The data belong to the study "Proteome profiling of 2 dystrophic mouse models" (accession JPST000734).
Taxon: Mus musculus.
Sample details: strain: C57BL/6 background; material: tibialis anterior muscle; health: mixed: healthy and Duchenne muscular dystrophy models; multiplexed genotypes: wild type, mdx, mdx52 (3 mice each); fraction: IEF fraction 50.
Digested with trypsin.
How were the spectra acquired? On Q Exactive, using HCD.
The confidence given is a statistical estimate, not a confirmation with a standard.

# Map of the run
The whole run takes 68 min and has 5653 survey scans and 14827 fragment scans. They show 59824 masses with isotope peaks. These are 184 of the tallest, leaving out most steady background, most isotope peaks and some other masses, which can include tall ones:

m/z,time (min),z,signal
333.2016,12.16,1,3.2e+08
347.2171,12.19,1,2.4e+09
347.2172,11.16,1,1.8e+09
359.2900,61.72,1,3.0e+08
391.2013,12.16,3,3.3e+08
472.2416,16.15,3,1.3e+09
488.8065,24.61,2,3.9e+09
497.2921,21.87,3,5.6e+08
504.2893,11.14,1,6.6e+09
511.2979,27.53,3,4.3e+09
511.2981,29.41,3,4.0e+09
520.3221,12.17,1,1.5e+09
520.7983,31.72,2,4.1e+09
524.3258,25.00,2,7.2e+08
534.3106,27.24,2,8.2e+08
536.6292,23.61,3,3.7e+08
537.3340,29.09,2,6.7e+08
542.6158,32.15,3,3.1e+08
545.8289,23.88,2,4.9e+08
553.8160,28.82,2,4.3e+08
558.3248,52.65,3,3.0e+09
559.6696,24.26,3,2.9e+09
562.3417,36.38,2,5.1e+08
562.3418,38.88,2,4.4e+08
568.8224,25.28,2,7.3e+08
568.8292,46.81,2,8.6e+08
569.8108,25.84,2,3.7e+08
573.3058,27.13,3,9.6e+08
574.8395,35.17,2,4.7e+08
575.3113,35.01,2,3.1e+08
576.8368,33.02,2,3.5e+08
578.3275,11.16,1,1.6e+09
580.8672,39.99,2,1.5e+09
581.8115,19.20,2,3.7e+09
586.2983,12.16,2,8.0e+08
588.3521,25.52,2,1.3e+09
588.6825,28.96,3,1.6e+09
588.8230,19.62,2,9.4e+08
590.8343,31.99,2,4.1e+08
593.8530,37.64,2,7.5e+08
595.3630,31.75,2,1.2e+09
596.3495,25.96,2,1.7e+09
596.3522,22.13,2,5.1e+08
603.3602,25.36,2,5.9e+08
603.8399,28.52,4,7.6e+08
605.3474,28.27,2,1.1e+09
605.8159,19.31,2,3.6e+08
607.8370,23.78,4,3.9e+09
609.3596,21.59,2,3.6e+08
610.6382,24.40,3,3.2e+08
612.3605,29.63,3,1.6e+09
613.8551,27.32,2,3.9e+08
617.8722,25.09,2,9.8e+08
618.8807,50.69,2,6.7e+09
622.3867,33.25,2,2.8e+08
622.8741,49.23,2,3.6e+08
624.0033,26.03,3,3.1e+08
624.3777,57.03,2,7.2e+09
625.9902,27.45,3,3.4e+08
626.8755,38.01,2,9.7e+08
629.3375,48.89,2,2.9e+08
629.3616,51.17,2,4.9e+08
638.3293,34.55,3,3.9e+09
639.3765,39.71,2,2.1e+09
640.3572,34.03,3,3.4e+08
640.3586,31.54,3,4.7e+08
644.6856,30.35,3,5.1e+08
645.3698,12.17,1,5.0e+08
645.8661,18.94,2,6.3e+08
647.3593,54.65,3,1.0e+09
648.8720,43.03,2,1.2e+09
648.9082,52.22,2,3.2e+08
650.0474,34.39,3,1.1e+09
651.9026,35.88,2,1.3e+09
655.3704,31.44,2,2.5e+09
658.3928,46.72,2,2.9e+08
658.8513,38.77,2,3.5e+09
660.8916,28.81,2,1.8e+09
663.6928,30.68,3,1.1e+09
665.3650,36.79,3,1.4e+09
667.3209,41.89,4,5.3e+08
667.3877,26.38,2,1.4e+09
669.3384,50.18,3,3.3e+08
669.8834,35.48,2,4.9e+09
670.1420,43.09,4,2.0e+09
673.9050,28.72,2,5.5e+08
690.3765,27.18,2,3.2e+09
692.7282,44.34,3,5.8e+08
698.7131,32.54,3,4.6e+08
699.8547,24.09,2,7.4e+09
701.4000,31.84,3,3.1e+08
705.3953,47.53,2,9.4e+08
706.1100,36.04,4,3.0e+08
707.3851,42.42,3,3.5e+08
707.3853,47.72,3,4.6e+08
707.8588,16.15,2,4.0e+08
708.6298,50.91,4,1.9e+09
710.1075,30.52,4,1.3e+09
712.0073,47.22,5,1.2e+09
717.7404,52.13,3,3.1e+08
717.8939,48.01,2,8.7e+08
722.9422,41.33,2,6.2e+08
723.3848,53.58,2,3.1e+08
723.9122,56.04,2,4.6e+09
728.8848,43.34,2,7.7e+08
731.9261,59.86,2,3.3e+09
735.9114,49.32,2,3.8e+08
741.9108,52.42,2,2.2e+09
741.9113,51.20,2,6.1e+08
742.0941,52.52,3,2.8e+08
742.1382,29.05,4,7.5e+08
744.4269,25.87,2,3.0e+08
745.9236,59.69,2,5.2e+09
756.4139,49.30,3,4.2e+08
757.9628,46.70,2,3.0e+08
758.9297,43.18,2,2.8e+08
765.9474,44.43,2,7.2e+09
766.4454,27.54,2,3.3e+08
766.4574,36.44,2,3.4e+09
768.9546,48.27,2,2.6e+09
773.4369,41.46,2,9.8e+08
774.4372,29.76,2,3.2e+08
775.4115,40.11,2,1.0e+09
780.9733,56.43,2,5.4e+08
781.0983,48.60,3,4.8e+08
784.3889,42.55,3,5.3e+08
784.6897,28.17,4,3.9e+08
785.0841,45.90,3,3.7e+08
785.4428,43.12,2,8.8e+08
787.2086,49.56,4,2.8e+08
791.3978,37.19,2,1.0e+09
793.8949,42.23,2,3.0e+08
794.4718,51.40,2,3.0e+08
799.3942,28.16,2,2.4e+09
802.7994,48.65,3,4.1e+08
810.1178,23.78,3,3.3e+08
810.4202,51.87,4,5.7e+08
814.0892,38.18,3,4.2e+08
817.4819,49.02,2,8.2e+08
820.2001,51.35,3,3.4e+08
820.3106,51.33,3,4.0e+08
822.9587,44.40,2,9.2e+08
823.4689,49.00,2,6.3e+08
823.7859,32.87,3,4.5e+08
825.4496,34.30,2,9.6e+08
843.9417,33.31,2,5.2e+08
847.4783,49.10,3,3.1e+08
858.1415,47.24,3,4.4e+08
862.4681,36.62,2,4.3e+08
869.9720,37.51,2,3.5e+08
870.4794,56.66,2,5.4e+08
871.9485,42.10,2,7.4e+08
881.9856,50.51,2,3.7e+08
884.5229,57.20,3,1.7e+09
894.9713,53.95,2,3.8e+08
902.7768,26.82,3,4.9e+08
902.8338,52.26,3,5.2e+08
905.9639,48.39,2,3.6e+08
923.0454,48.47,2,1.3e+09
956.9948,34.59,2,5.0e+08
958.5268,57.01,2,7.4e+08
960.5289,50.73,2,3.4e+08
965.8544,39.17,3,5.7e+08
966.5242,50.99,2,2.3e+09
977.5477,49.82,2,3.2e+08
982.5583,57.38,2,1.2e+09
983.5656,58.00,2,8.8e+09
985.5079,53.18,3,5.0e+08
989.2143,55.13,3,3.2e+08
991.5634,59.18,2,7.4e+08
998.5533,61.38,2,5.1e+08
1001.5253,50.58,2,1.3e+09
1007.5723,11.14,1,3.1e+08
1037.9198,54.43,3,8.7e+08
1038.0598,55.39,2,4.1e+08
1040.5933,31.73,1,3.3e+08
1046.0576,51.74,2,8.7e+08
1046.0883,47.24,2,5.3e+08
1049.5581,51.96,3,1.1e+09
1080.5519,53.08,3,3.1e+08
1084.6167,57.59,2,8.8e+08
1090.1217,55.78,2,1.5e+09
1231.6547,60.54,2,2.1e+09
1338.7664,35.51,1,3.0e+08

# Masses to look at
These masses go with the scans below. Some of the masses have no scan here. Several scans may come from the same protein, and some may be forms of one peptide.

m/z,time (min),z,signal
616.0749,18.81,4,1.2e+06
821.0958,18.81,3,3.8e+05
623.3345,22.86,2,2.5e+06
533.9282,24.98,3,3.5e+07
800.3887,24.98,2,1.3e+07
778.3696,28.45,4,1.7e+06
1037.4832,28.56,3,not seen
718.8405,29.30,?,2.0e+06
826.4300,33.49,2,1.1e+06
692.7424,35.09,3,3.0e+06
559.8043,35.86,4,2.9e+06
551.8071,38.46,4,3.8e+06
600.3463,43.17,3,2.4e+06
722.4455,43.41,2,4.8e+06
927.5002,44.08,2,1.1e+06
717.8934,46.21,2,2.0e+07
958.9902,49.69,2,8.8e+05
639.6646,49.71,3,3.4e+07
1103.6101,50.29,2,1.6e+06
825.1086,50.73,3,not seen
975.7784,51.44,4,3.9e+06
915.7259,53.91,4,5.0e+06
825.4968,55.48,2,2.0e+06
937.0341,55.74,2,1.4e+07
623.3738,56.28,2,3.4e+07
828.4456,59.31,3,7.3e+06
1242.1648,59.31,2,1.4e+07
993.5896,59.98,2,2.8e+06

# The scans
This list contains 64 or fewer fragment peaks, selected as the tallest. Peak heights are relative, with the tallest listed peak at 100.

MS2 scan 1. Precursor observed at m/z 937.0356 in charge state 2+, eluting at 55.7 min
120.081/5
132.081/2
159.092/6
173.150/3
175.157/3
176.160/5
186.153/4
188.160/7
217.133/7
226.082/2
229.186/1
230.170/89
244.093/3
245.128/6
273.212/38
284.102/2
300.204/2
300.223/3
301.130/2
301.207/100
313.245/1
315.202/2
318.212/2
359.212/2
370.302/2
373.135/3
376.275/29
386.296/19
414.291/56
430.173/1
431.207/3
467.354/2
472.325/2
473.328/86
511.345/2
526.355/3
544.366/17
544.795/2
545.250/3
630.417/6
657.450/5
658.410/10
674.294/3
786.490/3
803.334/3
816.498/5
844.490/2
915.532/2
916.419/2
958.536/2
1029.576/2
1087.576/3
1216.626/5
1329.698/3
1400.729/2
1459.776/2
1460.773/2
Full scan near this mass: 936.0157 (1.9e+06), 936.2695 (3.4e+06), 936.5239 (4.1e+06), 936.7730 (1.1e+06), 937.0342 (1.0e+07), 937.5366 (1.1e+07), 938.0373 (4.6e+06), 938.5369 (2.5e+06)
Fragment matches:
376.28,y1
473.33,y2
544.37,y3
657.45,y4
786.49,y5
915.53,y6
1029.58,y7
1459.78,y10
301.21,b1
414.29,b2
511.35,b3
658.41,b4
844.49,b5
958.54,b6
1087.58,b7
1216.63,b8
1329.70,b9
1400.73,b10
526.36,y3-H2O
273.21,a1
386.30,a2
630.42,a4
816.50,a5
217.13,internal PF-CO
226.08,internal NE-H2O
244.09,internal NE
245.13,internal PF
301.13,internal WN
373.14,internal NEE
430.17,internal WNE
431.21,internal PFW
545.25,internal PFWN
674.29,internal PFWNE
803.33,internal PFWNEE
120.08,imm F
159.09,imm W
230.17,whole tag
1460.77,y10 isotope
Sequences that fit:
- [+229.1629]-ALPFWNEEIAPK[+229.1629] (prob. 0.99)

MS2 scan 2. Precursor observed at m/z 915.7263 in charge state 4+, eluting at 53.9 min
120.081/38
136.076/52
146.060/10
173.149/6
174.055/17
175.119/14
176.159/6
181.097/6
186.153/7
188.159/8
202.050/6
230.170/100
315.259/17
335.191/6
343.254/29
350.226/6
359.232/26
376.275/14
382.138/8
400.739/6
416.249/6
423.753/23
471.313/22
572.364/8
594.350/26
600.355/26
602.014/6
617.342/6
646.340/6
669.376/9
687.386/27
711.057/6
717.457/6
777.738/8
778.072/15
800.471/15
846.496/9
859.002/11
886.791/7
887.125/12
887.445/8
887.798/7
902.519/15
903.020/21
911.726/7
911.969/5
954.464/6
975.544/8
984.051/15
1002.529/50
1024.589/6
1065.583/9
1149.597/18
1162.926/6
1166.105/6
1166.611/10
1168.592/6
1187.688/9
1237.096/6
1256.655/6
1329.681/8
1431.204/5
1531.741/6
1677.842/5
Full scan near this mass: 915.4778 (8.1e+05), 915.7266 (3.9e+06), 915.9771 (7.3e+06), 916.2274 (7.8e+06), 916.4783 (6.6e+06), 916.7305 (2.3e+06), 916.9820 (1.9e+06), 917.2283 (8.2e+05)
Fragment matches:
175.12,y1
717.46,y4
359.23,y4++
846.50,y5
423.75,y5++
975.54,y6
1187.69,y8
594.35,y8++
859.00,y11++
902.52,y12++
602.01,y12+++
984.05,y13++
1065.58,y14++
1329.68,y17++
886.79,y17+++
343.25,b1
471.31,b2
600.36,b3
687.39,b4
800.47,b5
1002.53,b7
1149.60,b8
1237.10,b16++
1166.11,y15-NH3++
669.38,b4-H2O
315.26,a1
572.36,a3
382.14,internal YW[+31.9898]
617.34,internal SGK[+229.1629]D
120.08,imm F
136.08,imm Y
230.17,whole tag
887.13,y17+++ isotope
903.02,y12++ isotope
1166.61,y15-NH3++ isotope
Sequences that fit:
- [+229.1629]-LQESISDFYW[+31.9898]YYSGK[+229.1629]DVIEEQGK[+229.1629]R (prob. 0.85)

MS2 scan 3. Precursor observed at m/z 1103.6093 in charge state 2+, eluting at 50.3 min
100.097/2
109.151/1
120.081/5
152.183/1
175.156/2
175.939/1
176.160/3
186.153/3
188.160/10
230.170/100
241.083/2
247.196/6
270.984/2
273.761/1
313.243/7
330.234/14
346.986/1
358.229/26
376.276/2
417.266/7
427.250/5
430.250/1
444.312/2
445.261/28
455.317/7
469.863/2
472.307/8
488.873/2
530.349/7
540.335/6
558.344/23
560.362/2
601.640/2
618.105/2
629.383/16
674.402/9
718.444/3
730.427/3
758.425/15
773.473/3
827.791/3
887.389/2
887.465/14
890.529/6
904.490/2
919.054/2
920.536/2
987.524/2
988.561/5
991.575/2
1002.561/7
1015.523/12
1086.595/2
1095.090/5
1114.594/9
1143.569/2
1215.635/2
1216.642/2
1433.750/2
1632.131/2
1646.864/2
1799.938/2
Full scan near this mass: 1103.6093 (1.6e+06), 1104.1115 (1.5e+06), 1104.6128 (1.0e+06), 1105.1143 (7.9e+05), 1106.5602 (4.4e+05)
Fragment matches:
560.36,y3
674.40,y4
773.47,y5
920.54,y6
991.58,y7
358.23,b1
445.26,b2
558.34,b3
629.38,b4
758.43,b5
887.47,b6
1015.52,b7
1114.59,b8
1215.64,b9
1433.75,b11
1646.86,b13
1002.56,b14++
427.25,b2-H2O
540.34,b3-H2O
330.23,a1
417.27,a2
530.35,a3
730.43,a5
987.52,a7
1086.60,a8
1095.09,parent-NH3++
444.31,internal NK[+229.1629]-CO
455.32,internal K[+229.1629]P
472.31,internal NK[+229.1629]
718.44,internal FVNK[+229.1629]
120.08,imm F
230.17,whole tag
1216.64,b9 isotope
Sequences that fit:
- [+229.1629]-QSLAEEQVTAFVNK[+229.1629]PS (prob. 0.99)

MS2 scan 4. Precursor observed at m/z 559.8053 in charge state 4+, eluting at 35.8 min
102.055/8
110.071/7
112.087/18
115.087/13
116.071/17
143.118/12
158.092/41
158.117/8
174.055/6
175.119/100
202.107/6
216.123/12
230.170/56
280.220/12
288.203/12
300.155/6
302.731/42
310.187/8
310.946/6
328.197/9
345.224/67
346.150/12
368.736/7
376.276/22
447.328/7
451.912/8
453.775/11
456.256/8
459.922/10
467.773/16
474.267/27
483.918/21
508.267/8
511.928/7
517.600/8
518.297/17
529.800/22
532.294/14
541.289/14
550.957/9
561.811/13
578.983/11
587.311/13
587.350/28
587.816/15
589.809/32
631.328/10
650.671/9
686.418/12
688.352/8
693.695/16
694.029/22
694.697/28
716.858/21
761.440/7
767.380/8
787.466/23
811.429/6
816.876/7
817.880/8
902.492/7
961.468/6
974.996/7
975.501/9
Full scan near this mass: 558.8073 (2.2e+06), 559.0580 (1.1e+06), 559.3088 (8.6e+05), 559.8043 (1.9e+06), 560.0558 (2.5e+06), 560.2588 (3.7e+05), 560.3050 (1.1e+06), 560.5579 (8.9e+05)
Fragment matches:
175.12,y1
288.20,y2
345.22,y3
474.27,y4
587.35,y5
686.42,y6
787.47,y7
902.49,y8
529.80,y9++
587.31,y10++
467.77,b3++
532.29,b4++
589.81,b5++
483.92,b7+++
517.60,b8+++
631.33,b11+++
975.00,b12++
158.09,y1-NH3
328.20,y3-NH3
456.26,y4-H2O
816.88,y13-NH3++
716.86,b7-NH3++
767.38,b8-NH3++
300.16,internal IEG
102.06,imm E
112.09,imm R-NH3
230.17,whole tag
587.82,y10++ isotope
975.50,b12++ isotope
Sequences that fit:
- [+229.1629]-K[+229.1629]W[+31.9898]EEDRDTVIEGLR (prob. 0.90)

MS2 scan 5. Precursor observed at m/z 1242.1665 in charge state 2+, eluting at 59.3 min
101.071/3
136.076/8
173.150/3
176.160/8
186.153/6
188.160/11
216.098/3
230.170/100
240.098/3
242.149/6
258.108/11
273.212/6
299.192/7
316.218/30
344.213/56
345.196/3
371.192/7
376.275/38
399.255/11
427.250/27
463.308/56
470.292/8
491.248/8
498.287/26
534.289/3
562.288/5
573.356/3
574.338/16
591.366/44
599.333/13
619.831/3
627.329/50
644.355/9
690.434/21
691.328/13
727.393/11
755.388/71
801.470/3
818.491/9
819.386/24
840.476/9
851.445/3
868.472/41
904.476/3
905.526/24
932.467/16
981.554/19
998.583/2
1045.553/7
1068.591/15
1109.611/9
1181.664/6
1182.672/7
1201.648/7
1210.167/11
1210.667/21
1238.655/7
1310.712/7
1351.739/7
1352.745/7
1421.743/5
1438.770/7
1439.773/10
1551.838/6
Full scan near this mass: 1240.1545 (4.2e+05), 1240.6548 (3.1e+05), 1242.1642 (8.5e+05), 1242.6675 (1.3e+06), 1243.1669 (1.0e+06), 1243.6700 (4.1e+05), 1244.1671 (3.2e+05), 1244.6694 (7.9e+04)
Fragment matches:
376.28,y1
463.31,y2
591.37,y3
690.43,y4
818.49,y5
905.53,y6
1068.59,y7
1181.66,y8
1310.71,y9
1438.77,y10
344.21,b1
491.25,b2
562.29,b3
691.33,b4
819.39,b5
932.47,b6
1045.55,b7
573.36,y3-H2O
574.34,y3-NH3
801.47,y5-NH3
1421.74,y10-NH3
427.25,b2-CH4SO
498.29,b3-CH4SO
627.33,b4-CH4SO
755.39,b5-CH4SO
868.47,b6-CH4SO
981.55,b7-CH4SO
1109.61,b8-CH4SO
1238.66,b9-CH4SO
1351.74,b10-CH4SO
316.22,a1
534.29,a3
904.48,a6
1210.17,parent-CH4SO++
216.10,internal SQ
240.10,internal EQ-H2O
242.15,internal QI
258.11,internal EQ
371.19,internal EQI
101.07,imm Q
136.08,imm Y
230.17,whole tag
1182.67,y8 isotope
1210.67,parent-CH4SO++ isotope
1352.75,b10-CH4SO isotope
1439.77,y10 isotope
Sequences that fit:
- [+229.1629]-NM[+15.9949]AEQIIQEIYSQVQSK[+229.1629] (prob. 0.99)

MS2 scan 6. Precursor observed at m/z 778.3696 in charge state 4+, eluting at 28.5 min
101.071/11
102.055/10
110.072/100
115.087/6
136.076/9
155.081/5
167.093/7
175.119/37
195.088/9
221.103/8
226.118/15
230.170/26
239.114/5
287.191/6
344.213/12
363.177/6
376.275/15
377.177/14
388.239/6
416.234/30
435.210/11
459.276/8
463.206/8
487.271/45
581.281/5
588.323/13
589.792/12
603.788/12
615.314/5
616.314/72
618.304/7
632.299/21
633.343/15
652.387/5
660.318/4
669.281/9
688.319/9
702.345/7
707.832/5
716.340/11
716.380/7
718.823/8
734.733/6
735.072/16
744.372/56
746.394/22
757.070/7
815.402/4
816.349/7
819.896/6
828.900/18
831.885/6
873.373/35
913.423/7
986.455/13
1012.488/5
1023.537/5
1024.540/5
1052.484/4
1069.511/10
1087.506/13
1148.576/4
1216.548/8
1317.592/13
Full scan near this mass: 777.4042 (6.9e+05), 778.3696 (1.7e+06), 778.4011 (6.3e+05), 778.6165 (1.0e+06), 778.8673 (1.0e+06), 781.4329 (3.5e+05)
Fragment matches:
175.12,y1
377.18,y3
669.28,y5
816.35,y6
873.37,y7
986.46,y8
1087.51,y9
1216.55,y10
1317.59,y11
287.19,b1
416.23,b2
487.27,b3
616.31,b4
744.37,b5
1012.49,b9
1069.51,b10
603.79,b11++
632.30,b12++
716.34,b14++
828.90,b16++
718.82,y12-H2O++
1052.48,b10-NH3
707.83,b14-NH3++
819.90,b16-H2O++
388.24,a2
459.28,a3
716.38,a5
155.08,internal PG
167.09,internal GH-CO
195.09,internal GH
221.10,internal HT-H2O
226.12,internal QP
239.11,internal HT
363.18,internal PQH
463.21,internal PGGGGH
101.07,imm Q
102.06,imm E
110.07,imm H
136.08,imm Y
230.17,whole tag
Sequences that fit:
- [+229.1629]-GEAEQPGGGGHGPAPQHTETLGFYESDR (prob. 0.90)

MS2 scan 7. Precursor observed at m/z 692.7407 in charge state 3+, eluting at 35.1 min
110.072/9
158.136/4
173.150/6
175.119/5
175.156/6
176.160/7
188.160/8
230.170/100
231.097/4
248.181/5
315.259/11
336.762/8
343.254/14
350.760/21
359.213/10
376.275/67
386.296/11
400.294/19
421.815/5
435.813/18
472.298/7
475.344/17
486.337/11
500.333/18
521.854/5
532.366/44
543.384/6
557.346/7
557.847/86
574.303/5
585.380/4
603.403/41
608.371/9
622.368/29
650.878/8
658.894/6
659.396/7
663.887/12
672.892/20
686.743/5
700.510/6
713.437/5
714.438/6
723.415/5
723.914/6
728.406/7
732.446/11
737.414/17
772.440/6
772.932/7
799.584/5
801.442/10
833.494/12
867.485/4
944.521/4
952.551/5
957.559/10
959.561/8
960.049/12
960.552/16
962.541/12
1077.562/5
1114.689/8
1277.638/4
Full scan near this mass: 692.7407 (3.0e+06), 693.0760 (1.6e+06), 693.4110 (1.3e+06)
Fragment matches:
376.28,y1
475.34,y2
532.37,y3
603.40,y4
732.45,y5
833.49,y6
962.54,y7
1077.56,y8
1277.64,y10
867.49,y12++
343.25,b1
700.51,b2
350.76,b2++
799.58,b3
400.29,b3++
435.81,b4++
500.33,b5++
1114.69,b6
557.85,b6++
622.37,b7++
672.89,b8++
737.41,b9++
772.93,b10++
801.44,b11++
714.44,y5-H2O
944.52,y7-H2O
663.89,b8-H2O++
728.41,b9-H2O++
315.26,a1
686.74,parent-H2O+++
231.10,internal ET
230.17,whole tag
Sequences that fit:
- [+229.1629]-IK[+229.1629]VAEDETEAGVK[+229.1629] (prob. 0.99)

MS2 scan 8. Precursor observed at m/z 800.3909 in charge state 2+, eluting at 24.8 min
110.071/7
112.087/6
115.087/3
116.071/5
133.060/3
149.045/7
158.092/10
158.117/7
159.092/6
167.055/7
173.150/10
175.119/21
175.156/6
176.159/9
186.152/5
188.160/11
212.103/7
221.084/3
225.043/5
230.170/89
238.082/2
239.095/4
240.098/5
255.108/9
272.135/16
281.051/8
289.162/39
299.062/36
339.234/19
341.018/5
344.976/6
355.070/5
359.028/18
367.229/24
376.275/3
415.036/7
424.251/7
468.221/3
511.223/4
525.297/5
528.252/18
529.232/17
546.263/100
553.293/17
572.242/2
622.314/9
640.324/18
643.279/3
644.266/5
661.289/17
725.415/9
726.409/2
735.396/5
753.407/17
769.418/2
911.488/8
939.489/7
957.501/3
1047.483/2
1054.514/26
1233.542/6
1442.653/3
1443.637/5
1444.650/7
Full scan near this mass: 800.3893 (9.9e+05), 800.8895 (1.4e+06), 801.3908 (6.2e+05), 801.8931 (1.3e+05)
Fragment matches:
175.12,y1
289.16,y2
546.26,y4
661.29,y5
1047.48,y8
1233.54,y10
367.23,b1
424.25,b2
553.29,b3
640.32,b4
753.41,b5
939.49,b6
1054.51,b7
158.09,y1-NH3
272.14,y2-NH3
528.25,y4-H2O
529.23,y4-NH3
643.28,y5-H2O
644.27,y5-NH3
622.31,b4-H2O
735.40,b5-H2O
339.23,a1
525.30,a3
725.42,a5
911.49,a6
110.07,imm H
112.09,imm R-NH3
159.09,imm W
230.17,whole tag
Sequences that fit:
- [+229.1629]-HGESLWN[+0.9840]QENR (prob. 0.99)

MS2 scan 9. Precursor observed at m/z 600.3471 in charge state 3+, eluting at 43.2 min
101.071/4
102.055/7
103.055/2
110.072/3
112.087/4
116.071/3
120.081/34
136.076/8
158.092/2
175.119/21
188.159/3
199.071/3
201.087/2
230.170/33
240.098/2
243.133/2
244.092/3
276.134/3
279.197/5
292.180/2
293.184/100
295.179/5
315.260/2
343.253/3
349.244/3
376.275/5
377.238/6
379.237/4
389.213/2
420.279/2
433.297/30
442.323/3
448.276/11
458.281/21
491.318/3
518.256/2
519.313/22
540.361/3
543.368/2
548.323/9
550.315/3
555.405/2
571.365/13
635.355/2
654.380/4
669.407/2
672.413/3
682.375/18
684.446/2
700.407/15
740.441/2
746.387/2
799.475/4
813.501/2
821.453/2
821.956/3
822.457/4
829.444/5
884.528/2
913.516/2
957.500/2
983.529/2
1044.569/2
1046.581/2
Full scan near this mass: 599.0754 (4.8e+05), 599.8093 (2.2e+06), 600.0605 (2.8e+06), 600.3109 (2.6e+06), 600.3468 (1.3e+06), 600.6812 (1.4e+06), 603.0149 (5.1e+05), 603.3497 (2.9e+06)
Fragment matches:
175.12,y1
279.20,y4++
379.24,y6++
550.32,y9++
458.28,b1
571.37,b2
700.41,b3
799.48,b4
913.52,b5
158.09,y1-NH3
540.36,y4-NH3
669.41,y5-NH3
740.44,y6-NH3
983.53,y8-NH3
543.37,a2
672.41,a3
102.06,imm E
112.09,imm R-NH3
230.17,whole tag
Sequences that fit:
- [+229.1629]-K[+100.0160]LEVNEAELLRR (prob. 0.90)

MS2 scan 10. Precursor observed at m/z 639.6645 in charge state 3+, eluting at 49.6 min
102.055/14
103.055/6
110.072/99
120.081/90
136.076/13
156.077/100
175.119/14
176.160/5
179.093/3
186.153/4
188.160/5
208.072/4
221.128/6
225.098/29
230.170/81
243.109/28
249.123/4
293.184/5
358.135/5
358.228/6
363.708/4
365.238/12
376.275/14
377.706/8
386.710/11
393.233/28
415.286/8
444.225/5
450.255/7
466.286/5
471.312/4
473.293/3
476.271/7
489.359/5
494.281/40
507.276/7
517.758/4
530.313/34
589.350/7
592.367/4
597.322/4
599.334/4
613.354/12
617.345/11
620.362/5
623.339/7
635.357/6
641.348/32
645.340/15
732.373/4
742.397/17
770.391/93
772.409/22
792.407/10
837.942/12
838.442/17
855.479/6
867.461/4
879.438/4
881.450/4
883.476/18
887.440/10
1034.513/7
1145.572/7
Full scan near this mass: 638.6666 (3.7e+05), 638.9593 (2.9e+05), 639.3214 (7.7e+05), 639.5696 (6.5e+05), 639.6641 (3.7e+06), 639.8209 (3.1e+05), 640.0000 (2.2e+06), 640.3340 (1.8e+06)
Fragment matches:
156.08,y1
243.11,y2
358.14,y3
772.41,y5
386.71,y5++
887.44,y6
444.23,y6++
1034.51,y7
517.76,y7++
393.23,b1
494.28,b2
641.35,b3
770.39,b4
883.48,b5
1145.57,b7
837.94,b10++
881.45,b11++
225.10,y2-H2O
377.71,y5-H2O++
476.27,b2-H2O
623.34,b3-H2O
365.24,a1
466.29,a2
613.35,a3
742.40,a4
855.48,a5
221.13,internal TF-CO
249.12,internal TF
415.29,internal GK[+229.1629]
473.29,internal K[+229.1629]D
530.31,internal DGK[+229.1629]
617.35,internal GK[+229.1629]DS
645.34,internal DGK[+229.1629]D
102.06,imm E
110.07,imm H
120.08,imm F
136.08,imm Y
230.17,whole tag
838.44,b10++ isotope
Sequences that fit:
- [+229.1629]-YTFEIFDGK[+229.1629]DSH (prob. 0.99)

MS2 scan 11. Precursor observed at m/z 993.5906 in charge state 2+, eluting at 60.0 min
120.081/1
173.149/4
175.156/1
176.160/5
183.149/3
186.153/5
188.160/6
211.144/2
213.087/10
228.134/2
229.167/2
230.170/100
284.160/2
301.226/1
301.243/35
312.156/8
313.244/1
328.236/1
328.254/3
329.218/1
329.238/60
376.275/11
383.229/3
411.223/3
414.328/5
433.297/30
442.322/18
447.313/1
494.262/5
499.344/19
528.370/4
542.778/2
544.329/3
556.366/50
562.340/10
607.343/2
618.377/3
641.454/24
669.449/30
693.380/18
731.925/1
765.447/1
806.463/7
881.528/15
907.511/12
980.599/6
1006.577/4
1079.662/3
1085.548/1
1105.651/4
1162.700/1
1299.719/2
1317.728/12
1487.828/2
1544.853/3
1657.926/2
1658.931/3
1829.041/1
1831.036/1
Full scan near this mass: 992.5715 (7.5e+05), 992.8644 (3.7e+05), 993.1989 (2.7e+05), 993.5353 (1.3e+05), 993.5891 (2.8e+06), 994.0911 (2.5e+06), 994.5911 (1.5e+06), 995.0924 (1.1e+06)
Fragment matches:
376.28,y1
433.30,y2
562.34,y3
693.38,y4
806.46,y5
907.51,y6
1006.58,y7
1105.65,y8
1317.73,y10
1487.83,y12
1544.85,y13
1657.93,y14
329.24,b1
442.32,b2
499.34,b3
556.37,b4
669.45,b5
881.53,b7
980.60,b8
1079.66,b9
544.33,y3-H2O
1299.72,y10-H2O
1162.70,b10-H2O
301.24,a1
414.33,a2
528.37,a4
641.45,a5
183.15,internal LP-CO
211.14,internal LP
213.09,internal PD
228.13,internal IGG
312.16,internal PDV
411.22,internal PDVV
230.17,whole tag
1658.93,y14 isotope
Sequences that fit:
- [+229.1629]-VIGGLPDVVTIMEGK[+229.1629] (prob. 0.99)

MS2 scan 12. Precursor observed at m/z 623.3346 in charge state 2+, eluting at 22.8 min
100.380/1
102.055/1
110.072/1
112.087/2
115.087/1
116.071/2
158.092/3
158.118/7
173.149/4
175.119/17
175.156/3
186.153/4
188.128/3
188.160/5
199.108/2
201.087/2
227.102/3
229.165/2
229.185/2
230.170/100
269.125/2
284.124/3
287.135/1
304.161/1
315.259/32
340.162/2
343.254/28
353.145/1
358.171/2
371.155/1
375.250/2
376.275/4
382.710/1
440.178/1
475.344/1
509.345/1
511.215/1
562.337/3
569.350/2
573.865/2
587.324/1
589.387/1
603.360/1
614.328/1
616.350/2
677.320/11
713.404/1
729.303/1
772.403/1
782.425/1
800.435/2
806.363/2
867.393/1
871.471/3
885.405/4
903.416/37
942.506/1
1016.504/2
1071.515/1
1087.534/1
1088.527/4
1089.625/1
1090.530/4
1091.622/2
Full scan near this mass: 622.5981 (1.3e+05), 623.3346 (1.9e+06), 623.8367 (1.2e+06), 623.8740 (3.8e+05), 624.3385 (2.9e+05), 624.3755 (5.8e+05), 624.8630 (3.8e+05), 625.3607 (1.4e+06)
Fragment matches:
175.12,y1
304.16,y2
677.32,y7
806.36,y8
903.42,y9
343.25,b1
569.35,b3
713.40,b5
800.44,b6
871.47,b7
942.51,b8
158.09,y1-NH3
287.14,y2-NH3
358.17,y3-NH3
885.41,y9-H2O
782.43,b6-H2O
315.26,a1
614.33,parent-H2O++
199.11,internal PE-CO
201.09,internal AE
227.10,internal PE
284.12,internal PEG
371.16,internal PEGS
102.06,imm E
112.09,imm R-NH3
230.17,whole tag
Sequences that fit:
- [+229.1629]-IPEGSSAAER (prob. 0.99)

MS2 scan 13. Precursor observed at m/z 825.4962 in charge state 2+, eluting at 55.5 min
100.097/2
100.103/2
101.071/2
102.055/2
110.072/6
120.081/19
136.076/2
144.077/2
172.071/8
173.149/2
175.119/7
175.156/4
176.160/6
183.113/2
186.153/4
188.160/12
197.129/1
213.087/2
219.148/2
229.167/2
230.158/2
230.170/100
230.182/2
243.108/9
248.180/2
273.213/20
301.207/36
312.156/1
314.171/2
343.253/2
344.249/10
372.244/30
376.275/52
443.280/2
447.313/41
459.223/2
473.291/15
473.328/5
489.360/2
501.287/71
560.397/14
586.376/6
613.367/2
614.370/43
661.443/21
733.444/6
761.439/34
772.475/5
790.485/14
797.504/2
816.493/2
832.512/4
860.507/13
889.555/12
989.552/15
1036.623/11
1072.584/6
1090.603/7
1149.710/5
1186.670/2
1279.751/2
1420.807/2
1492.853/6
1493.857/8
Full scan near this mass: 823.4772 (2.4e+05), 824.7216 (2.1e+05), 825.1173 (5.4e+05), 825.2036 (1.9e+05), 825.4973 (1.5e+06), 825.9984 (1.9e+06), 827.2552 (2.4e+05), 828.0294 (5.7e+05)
Fragment matches:
376.28,y1
447.31,y2
560.40,y3
661.44,y4
790.49,y5
889.56,y6
1036.62,y7
1149.71,y8
301.21,b1
372.24,b2
501.29,b3
614.37,b4
761.44,b5
860.51,b6
989.55,b7
1090.60,b8
772.48,y5-H2O
1072.58,b8-H2O
273.21,a1
344.25,a2
473.29,a3
586.38,a4
733.44,a5
832.51,a6
816.49,parent-H2O++
314.17,internal AEL
102.06,imm E
120.08,imm F
230.17,whole tag
Sequences that fit:
- [+229.1629]-AAELFVETIAK[+229.1629] (prob. 0.99)

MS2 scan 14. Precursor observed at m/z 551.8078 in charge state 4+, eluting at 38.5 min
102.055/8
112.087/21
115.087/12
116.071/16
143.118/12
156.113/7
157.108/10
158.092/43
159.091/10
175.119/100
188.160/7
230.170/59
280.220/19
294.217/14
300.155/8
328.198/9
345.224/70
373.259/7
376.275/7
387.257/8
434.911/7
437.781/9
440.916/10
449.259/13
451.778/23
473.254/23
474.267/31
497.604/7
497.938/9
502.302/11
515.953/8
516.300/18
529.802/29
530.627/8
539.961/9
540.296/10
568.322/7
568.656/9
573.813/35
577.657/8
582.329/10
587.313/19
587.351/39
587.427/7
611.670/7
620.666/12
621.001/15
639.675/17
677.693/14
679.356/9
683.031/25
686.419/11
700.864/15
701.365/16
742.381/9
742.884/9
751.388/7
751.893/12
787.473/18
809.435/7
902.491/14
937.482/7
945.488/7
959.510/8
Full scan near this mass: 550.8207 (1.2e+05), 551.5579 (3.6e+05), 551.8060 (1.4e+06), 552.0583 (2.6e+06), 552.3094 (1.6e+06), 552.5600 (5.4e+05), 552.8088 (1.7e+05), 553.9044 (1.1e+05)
Relative to scan 4, the neutral mass is about 31.99 Da lighter. Shared peaks include that scan's y3, y4, y5, y6, y7, y8, y9++ and y10++. Moved by the same mass, divided by the ion's charge: scan 4's b3++ to 451.78, b4++ to 516.30, b5++ to 573.81, b7+++ to 473.25, b11+++ to 620.67.
Fragment matches:
175.12,y1
345.22,y3
474.27,y4
587.35,y5
686.42,y6
787.47,y7
902.49,y8
529.80,y9++
587.31,y10++
587.43,b1
294.22,b1++
387.26,b2++
451.78,b3++
516.30,b4++
573.81,b5++
434.91,b6+++
473.25,b7+++
809.44,b9++
539.96,b9+++
577.66,b10+++
620.67,b11+++
639.68,b12+++
157.11,y1-H2O
158.09,y1-NH3
328.20,y3-NH3
700.86,b7-NH3++
751.39,b8-NH3++
300.16,internal IEG
102.06,imm E
112.09,imm R-NH3
159.09,imm W
230.17,whole tag
540.30,b9+++ isotope
621.00,b11+++ isotope
701.37,b7-NH3++ isotope
751.89,b8-NH3++ isotope
Sequences that fit:
- [+229.1629]-K[+229.1629]WEEDRDTVIEGLR (prob. 0.99)

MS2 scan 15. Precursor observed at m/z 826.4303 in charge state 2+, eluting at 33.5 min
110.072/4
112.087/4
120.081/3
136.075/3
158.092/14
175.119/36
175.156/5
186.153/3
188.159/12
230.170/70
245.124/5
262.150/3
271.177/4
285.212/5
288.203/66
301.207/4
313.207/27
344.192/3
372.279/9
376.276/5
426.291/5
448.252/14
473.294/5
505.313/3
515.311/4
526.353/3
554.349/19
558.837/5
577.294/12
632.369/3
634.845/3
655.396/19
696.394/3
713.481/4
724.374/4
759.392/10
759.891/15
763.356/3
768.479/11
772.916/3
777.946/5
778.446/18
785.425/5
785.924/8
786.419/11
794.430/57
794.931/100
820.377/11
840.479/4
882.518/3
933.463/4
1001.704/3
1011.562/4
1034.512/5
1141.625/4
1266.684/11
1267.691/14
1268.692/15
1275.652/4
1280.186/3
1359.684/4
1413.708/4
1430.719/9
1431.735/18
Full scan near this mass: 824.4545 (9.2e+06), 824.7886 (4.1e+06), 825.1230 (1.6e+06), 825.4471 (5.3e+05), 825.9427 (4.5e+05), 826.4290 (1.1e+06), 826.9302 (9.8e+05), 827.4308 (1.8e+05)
Fragment matches:
175.12,y1
262.15,y2
448.25,y4
577.29,y5
763.36,y7
820.38,y8
933.46,y9
1034.51,y10
1275.65,y12
158.09,y1-NH3
245.12,y2-NH3
344.19,y3-NH3
426.29,b2-CH4SO
554.35,b3-CH4SO
655.40,b4-CH4SO
768.48,b5-CH4SO
882.52,b7-CH4SO
1011.56,b8-CH4SO
794.43,parent-CH4SO++
112.09,imm R-NH3
230.17,whole tag
794.93,parent-CH4SO++ isotope
Sequences that fit:
- [+229.1629]-M[+15.9949]LQTLGGEESVSR (prob. 0.99)

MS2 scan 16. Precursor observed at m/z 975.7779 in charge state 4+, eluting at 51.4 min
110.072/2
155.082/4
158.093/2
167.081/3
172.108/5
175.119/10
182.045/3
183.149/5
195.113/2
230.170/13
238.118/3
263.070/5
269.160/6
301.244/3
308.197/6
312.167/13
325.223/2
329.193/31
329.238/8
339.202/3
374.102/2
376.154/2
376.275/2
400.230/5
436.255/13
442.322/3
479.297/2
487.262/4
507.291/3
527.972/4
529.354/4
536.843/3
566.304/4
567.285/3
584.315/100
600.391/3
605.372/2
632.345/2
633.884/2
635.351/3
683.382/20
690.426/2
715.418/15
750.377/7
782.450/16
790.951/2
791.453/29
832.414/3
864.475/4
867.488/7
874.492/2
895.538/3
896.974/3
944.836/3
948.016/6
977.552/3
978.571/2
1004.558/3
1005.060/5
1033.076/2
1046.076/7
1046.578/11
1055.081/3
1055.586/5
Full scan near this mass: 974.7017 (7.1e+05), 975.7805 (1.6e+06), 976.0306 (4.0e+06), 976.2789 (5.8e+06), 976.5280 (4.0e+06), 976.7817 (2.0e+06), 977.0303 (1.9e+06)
Fragment matches:
175.12,y1
329.19,y3
400.23,y4
487.26,y5
584.32,y6
683.38,y7
782.45,y8
895.54,y9
329.24,b1
442.32,b2
529.35,b3
600.39,b4
715.42,b5
536.84,b6++
605.37,b7++
633.88,b8++
690.43,b9++
791.45,b11++
527.97,b11+++
948.02,b14++
632.35,b14+++
1004.56,b15++
1055.08,b16++
158.09,y1-NH3
312.17,y3-NH3
566.30,y6-H2O
567.29,y6-NH3
978.57,y10-CH4SO
874.49,b13-H2O++
1046.08,b16-H2O++
1046.58,b16-NH3++
301.24,a1
155.08,internal PG
195.11,internal PP
263.07,internal DM[+15.9949]
308.20,internal PPI
339.20,internal PIQ
376.15,internal DM[+15.9949]I
436.26,internal PPIQ
507.29,internal PPIQA
635.35,internal PPIQAQ
110.07,imm H
230.17,whole tag
1005.06,b15++ isotope
1055.59,b16++ isotope
Sequences that fit:
- [+229.1629]-VLSAN[+0.9840]K[+229.1629]HGLSDPSEITPPIQAQDM[+15.9949]IVVPSAPGR (prob. 0.80)
- [+229.1629]-VLSAN[+0.9840]K[+229.1629]HGLSDPSEITP[+15.9949]PIQAQDMIVVPSAPGR (prob. 0.10)
- [+229.1629]-VLSAN[+0.9840]K[+229.1629]HGLSDPSEITPP[+15.9949]IQAQDMIVVPSAPGR (prob. 0.10)

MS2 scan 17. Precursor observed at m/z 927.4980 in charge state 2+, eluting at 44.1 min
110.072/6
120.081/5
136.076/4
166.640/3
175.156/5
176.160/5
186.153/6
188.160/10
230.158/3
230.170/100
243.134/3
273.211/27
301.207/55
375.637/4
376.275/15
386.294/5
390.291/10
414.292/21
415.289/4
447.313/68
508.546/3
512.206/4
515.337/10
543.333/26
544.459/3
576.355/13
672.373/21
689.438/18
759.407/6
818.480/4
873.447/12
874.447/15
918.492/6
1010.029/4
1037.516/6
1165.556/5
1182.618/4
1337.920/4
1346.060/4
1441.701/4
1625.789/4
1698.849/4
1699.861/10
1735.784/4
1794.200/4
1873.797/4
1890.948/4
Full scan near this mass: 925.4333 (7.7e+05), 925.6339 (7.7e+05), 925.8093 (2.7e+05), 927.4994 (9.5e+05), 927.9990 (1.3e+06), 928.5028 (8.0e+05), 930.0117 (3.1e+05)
Fragment matches:
376.28,y1
576.36,y3
689.44,y4
818.48,y5
1182.62,y8
301.21,b1
414.29,b2
543.33,b3
672.37,b4
759.41,b5
873.45,b6
1165.56,b8
415.29,y2-H2O
273.21,a1
386.29,a2
515.34,a3
918.49,parent-H2O++
243.13,internal LE
136.08,imm Y
230.17,whole tag
Sequences that fit:
- [+229.1629]-ALEESNYELE[+14.0157]GK[+229.1629] (prob. 0.30)

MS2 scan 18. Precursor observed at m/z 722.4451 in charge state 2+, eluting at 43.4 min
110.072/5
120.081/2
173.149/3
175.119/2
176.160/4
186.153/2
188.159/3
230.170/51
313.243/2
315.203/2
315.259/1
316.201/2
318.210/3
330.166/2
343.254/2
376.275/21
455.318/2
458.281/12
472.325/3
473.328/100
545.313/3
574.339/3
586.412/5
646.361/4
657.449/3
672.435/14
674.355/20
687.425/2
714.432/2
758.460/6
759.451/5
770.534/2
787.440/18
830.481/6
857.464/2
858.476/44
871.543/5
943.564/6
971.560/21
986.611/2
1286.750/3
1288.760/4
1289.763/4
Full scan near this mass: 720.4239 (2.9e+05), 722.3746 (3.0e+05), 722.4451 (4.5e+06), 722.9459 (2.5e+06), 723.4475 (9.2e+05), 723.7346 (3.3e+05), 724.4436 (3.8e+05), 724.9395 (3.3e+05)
Fragment matches:
376.28,y1
473.33,y2
586.41,y3
657.45,y4
770.53,y5
986.61,y7
458.28,b1
545.31,b2
674.36,b3
787.44,b4
858.48,b5
971.56,b6
455.32,y2-H2O
646.36,a3
830.48,a5
943.56,a6
330.17,internal SEL
230.17,whole tag
Sequences that fit:
- [+229.1629]-K[+100.0160]SELAIPK[+229.1629] (prob. 0.90)

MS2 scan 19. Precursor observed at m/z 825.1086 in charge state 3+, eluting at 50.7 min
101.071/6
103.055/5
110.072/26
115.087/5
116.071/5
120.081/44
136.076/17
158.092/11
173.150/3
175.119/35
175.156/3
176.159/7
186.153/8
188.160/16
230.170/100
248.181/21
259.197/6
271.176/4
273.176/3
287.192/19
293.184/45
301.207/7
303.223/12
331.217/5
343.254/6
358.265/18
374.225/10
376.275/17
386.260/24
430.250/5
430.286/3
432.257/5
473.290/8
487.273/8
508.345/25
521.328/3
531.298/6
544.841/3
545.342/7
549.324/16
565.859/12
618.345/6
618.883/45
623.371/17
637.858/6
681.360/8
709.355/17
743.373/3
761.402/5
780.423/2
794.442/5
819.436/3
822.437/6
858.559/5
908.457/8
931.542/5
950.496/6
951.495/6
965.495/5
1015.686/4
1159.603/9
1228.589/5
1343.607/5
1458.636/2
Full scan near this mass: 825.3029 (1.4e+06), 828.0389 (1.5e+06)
Fragment matches:
175.12,y1
432.26,y4
545.34,y5
273.18,y5++
1015.69,y7
508.35,y7++
565.86,y8++
623.37,y9++
287.19,b1
386.26,b2
549.32,b3
709.36,b4
822.44,b5
950.50,b6
1228.59,b8
1343.61,b9
1458.64,b10
908.46,b11++
158.09,y1-NH3
271.18,y2-NH3
259.20,a1
358.27,a2
521.33,a3
681.36,a4
794.44,a5
819.44,parent-NH3+++
101.07,imm Q
136.08,imm Y
230.17,whole tag
951.50,b6 isotope
Sequences that fit:
- [+229.1629]-GVYC[+57.0215]LQYDDDK[+229.1629]IISGLR (prob. 0.99)

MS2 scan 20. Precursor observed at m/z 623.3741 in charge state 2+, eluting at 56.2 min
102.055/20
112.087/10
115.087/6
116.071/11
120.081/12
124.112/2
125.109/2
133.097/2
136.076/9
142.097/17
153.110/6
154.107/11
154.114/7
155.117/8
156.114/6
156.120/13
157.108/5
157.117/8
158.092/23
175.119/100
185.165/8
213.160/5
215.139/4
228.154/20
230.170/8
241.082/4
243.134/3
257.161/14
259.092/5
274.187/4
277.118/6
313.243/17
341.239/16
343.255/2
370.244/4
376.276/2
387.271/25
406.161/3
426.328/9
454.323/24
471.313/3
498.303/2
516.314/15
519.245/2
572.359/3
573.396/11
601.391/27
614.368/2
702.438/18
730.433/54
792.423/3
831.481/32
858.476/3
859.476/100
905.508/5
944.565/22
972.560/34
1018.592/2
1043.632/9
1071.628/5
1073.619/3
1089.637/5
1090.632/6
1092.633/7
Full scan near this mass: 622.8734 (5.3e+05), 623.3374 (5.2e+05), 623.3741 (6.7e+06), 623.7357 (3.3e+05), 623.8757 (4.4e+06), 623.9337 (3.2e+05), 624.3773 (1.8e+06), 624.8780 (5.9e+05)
Fragment matches: no ion series assigned
Sequences that fit: no peptide assigned

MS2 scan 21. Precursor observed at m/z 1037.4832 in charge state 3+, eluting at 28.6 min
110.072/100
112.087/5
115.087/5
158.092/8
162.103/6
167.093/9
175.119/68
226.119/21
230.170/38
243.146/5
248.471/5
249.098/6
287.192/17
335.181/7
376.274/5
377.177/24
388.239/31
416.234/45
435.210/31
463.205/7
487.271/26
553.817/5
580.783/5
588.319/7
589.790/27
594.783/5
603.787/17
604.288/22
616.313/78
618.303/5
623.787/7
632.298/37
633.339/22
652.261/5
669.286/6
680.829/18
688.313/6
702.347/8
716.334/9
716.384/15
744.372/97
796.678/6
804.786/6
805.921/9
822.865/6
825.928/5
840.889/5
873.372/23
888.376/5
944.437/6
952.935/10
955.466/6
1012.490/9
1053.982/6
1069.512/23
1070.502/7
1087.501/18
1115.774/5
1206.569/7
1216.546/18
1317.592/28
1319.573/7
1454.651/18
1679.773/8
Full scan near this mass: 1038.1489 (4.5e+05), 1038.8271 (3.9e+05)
The same neutral mass as scan 6, in a different charge state and at about the same time. Recurring here: that scan's b12++, y1, y3, y5, y7, y9, y10 and y11.
Fragment matches:
175.12,y1
377.18,y3
669.29,y5
873.37,y7
1087.50,y9
1216.55,y10
1317.59,y11
1454.65,y12
1679.77,y14
952.94,y17++
287.19,b1
416.23,b2
487.27,b3
616.31,b4
744.37,b5
955.47,b8
1012.49,b9
1069.51,b10
1206.57,b11
603.79,b11++
632.30,b12++
680.83,b13++
158.09,y1-NH3
652.26,y5-NH3
594.78,b11-H2O++
623.79,b12-NH3++
1053.98,b20-H2O++
388.24,a2
588.32,a4
226.12,internal QP
463.21,internal PGGGGH
110.07,imm H
112.09,imm R-NH3
230.17,whole tag
604.29,b11++ isotope
Sequences that fit:
- [+229.1629]-GEAEQPGGGGHGPAPQHTETLGFYESDR (prob. 0.99)

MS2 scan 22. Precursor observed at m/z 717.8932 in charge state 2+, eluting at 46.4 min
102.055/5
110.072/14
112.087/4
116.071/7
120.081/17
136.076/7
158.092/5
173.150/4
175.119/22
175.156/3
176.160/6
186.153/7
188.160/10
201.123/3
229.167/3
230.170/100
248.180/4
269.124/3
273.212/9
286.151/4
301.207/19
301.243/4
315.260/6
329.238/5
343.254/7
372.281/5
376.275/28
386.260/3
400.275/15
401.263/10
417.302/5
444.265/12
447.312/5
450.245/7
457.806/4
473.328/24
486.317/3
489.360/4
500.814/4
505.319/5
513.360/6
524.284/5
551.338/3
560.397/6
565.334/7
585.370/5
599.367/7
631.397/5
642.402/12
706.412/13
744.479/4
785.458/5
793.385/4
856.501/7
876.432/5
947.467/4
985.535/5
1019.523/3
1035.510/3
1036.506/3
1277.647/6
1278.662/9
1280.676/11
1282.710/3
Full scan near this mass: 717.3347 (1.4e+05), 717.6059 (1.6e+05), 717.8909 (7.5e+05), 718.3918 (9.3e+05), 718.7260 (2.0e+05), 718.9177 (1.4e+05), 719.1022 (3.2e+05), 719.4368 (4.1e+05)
Fragment matches:
175.12,y1
450.25,y3
793.39,y6
1035.51,y8
301.21,b1
400.28,b2
513.36,b3
642.40,b4
785.46,b5
856.50,b6
985.54,b7
158.09,y1-NH3
286.15,y2-NH3
273.21,a1
372.28,a2
102.06,imm E
112.09,imm R-NH3
120.08,imm F
230.17,whole tag
1036.51,y8 isotope
Sequences that fit:
- [+229.1629]-AVLEE[+14.0157]AEFQR (prob. 0.90)

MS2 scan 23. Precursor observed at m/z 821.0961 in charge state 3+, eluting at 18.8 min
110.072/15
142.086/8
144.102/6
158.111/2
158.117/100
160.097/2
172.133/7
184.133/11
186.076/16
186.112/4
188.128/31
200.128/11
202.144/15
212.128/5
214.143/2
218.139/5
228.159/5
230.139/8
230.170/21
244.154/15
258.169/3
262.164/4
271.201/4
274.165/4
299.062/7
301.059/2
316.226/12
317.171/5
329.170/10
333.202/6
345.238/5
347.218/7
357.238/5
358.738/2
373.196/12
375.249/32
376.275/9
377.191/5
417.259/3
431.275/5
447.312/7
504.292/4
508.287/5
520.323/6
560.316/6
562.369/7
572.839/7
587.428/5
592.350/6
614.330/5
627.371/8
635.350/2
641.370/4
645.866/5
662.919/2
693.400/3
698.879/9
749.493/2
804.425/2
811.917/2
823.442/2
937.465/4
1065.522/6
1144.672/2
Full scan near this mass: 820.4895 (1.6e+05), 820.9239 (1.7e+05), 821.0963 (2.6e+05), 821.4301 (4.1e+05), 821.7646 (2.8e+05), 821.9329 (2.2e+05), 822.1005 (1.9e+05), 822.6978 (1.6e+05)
Fragment matches:
376.28,y1
592.35,y3
693.40,y4
937.47,y6
1065.52,y8
587.43,b1
358.74,b2++
1144.67,b6
572.84,b6++
641.37,b7++
698.88,b8++
244.15,y2-H2O++
804.43,y5-H2O
811.92,b11-NH3++
110.07,imm H
230.17,whole tag
Sequences that fit:
- [+229.1629]-K[+229.1629]ELNSNHDGADETSEK[+229.1629] (prob. 0.99)

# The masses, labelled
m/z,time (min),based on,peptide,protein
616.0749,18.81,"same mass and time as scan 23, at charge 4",[+229.1629]-K[+229.1629]ELNSNHDGADETSEK[+229.1629],Set
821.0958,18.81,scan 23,[+229.1629]-K[+229.1629]ELNSNHDGADETSEK[+229.1629],Set
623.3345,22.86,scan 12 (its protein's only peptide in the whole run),[+229.1629]-IPEGSSAAER,Ogfod3 (rests on one peptide)
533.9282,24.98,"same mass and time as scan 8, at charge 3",[+229.1629]-HGESLWN[+0.9840]QENR,Pgam2
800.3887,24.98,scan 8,[+229.1629]-HGESLWN[+0.9840]QENR,Pgam2
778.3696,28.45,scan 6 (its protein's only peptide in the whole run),[+229.1629]-GEAEQPGGGGHGPAPQHTETLGFYESDR,Tapt1 (rests on one peptide)
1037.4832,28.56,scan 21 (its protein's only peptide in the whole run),[+229.1629]-GEAEQPGGGGHGPAPQHTETLGFYESDR,Tapt1 (rests on one peptide)
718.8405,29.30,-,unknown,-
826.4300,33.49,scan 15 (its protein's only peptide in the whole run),[+229.1629]-M[+15.9949]LQTLGGEESVSR,Gtf3c5 (rests on one peptide)
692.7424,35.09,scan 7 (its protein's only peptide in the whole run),[+229.1629]-IK[+229.1629]VAEDETEAGVK[+229.1629],Slc3a2 (or a close relative) (rests on one peptide)
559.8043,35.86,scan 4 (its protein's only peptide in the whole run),[+229.1629]-K[+229.1629]W[+31.9898]EEDRDTVIEGLR,Agpat3 (rests on one peptide)
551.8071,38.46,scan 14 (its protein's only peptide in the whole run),[+229.1629]-K[+229.1629]WEEDRDTVIEGLR,Agpat3 (rests on one peptide)
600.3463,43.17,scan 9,[+229.1629]-K[+100.0160]LEVNEAELLRR,Cavin1
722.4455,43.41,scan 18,[+229.1629]-K[+100.0160]SELAIPK[+229.1629],Jph1
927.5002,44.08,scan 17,[+229.1629]-ALEESNYELE[+14.0157]GK[+229.1629] (only a guess),"Krt10 (or a close relative), a contaminant, if the peptide is right"
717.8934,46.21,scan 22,[+229.1629]-AVLEE[+14.0157]AEFQR,Myom2
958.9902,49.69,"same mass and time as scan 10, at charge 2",[+229.1629]-YTFEIFDGK[+229.1629]DSH,Myom2
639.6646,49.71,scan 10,[+229.1629]-YTFEIFDGK[+229.1629]DSH,Myom2
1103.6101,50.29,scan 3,[+229.1629]-QSLAEEQVTAFVNK[+229.1629]PS,Jph1
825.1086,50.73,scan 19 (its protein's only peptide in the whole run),[+229.1629]-GVYC[+57.0215]LQYDDDK[+229.1629]IISGLR,Fbxw11 (rests on one peptide)
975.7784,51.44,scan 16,[+229.1629]-VLSAN[+0.9840]K[+229.1629]HGLSDPSEITPPIQAQDM[+15.9949]IVVPSAPGR (site uncertain),Myom2
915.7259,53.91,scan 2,[+229.1629]-LQESISDFYW[+31.9898]YYSGK[+229.1629]DVIEEQGK[+229.1629]R,Ryr1
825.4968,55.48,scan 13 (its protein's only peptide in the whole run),[+229.1629]-AAELFVETIAK[+229.1629],Pole4 (rests on one peptide)
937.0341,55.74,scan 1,[+229.1629]-ALPFWNEEIAPK[+229.1629],Pgam2
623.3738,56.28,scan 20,unknown,-
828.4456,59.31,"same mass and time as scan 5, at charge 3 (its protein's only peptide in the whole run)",[+229.1629]-NM[+15.9949]AEQIIQEIYSQVQSK[+229.1629],Tkt (rests on one peptide)
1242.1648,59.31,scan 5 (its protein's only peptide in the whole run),[+229.1629]-NM[+15.9949]AEQIIQEIYSQVQSK[+229.1629],Tkt (rests on one peptide)
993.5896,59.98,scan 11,[+229.1629]-VIGGLPDVVTIMEGK[+229.1629],Myom2

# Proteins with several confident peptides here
- Scans 1 and 8: 2 peptides of Phosphoglycerate mutase 2 (Pgam2, O70250). These scans cover residues 11-21 and 163-174 of its 253 residues.
- Scans 3 and 18: 2 peptides of Junctophilin-1 (Jph1, Q9ET80). These scans cover residues 500-515 and 610-617 of its 660 residues.
- Scans 10, 11, 16 and 22: 4 peptides of Myomesin 2 (Myom2, Q14BI5). These scans cover residues 585-617, 1112-1121, 1301-1312 and 1346-1360 of its 1463 residues.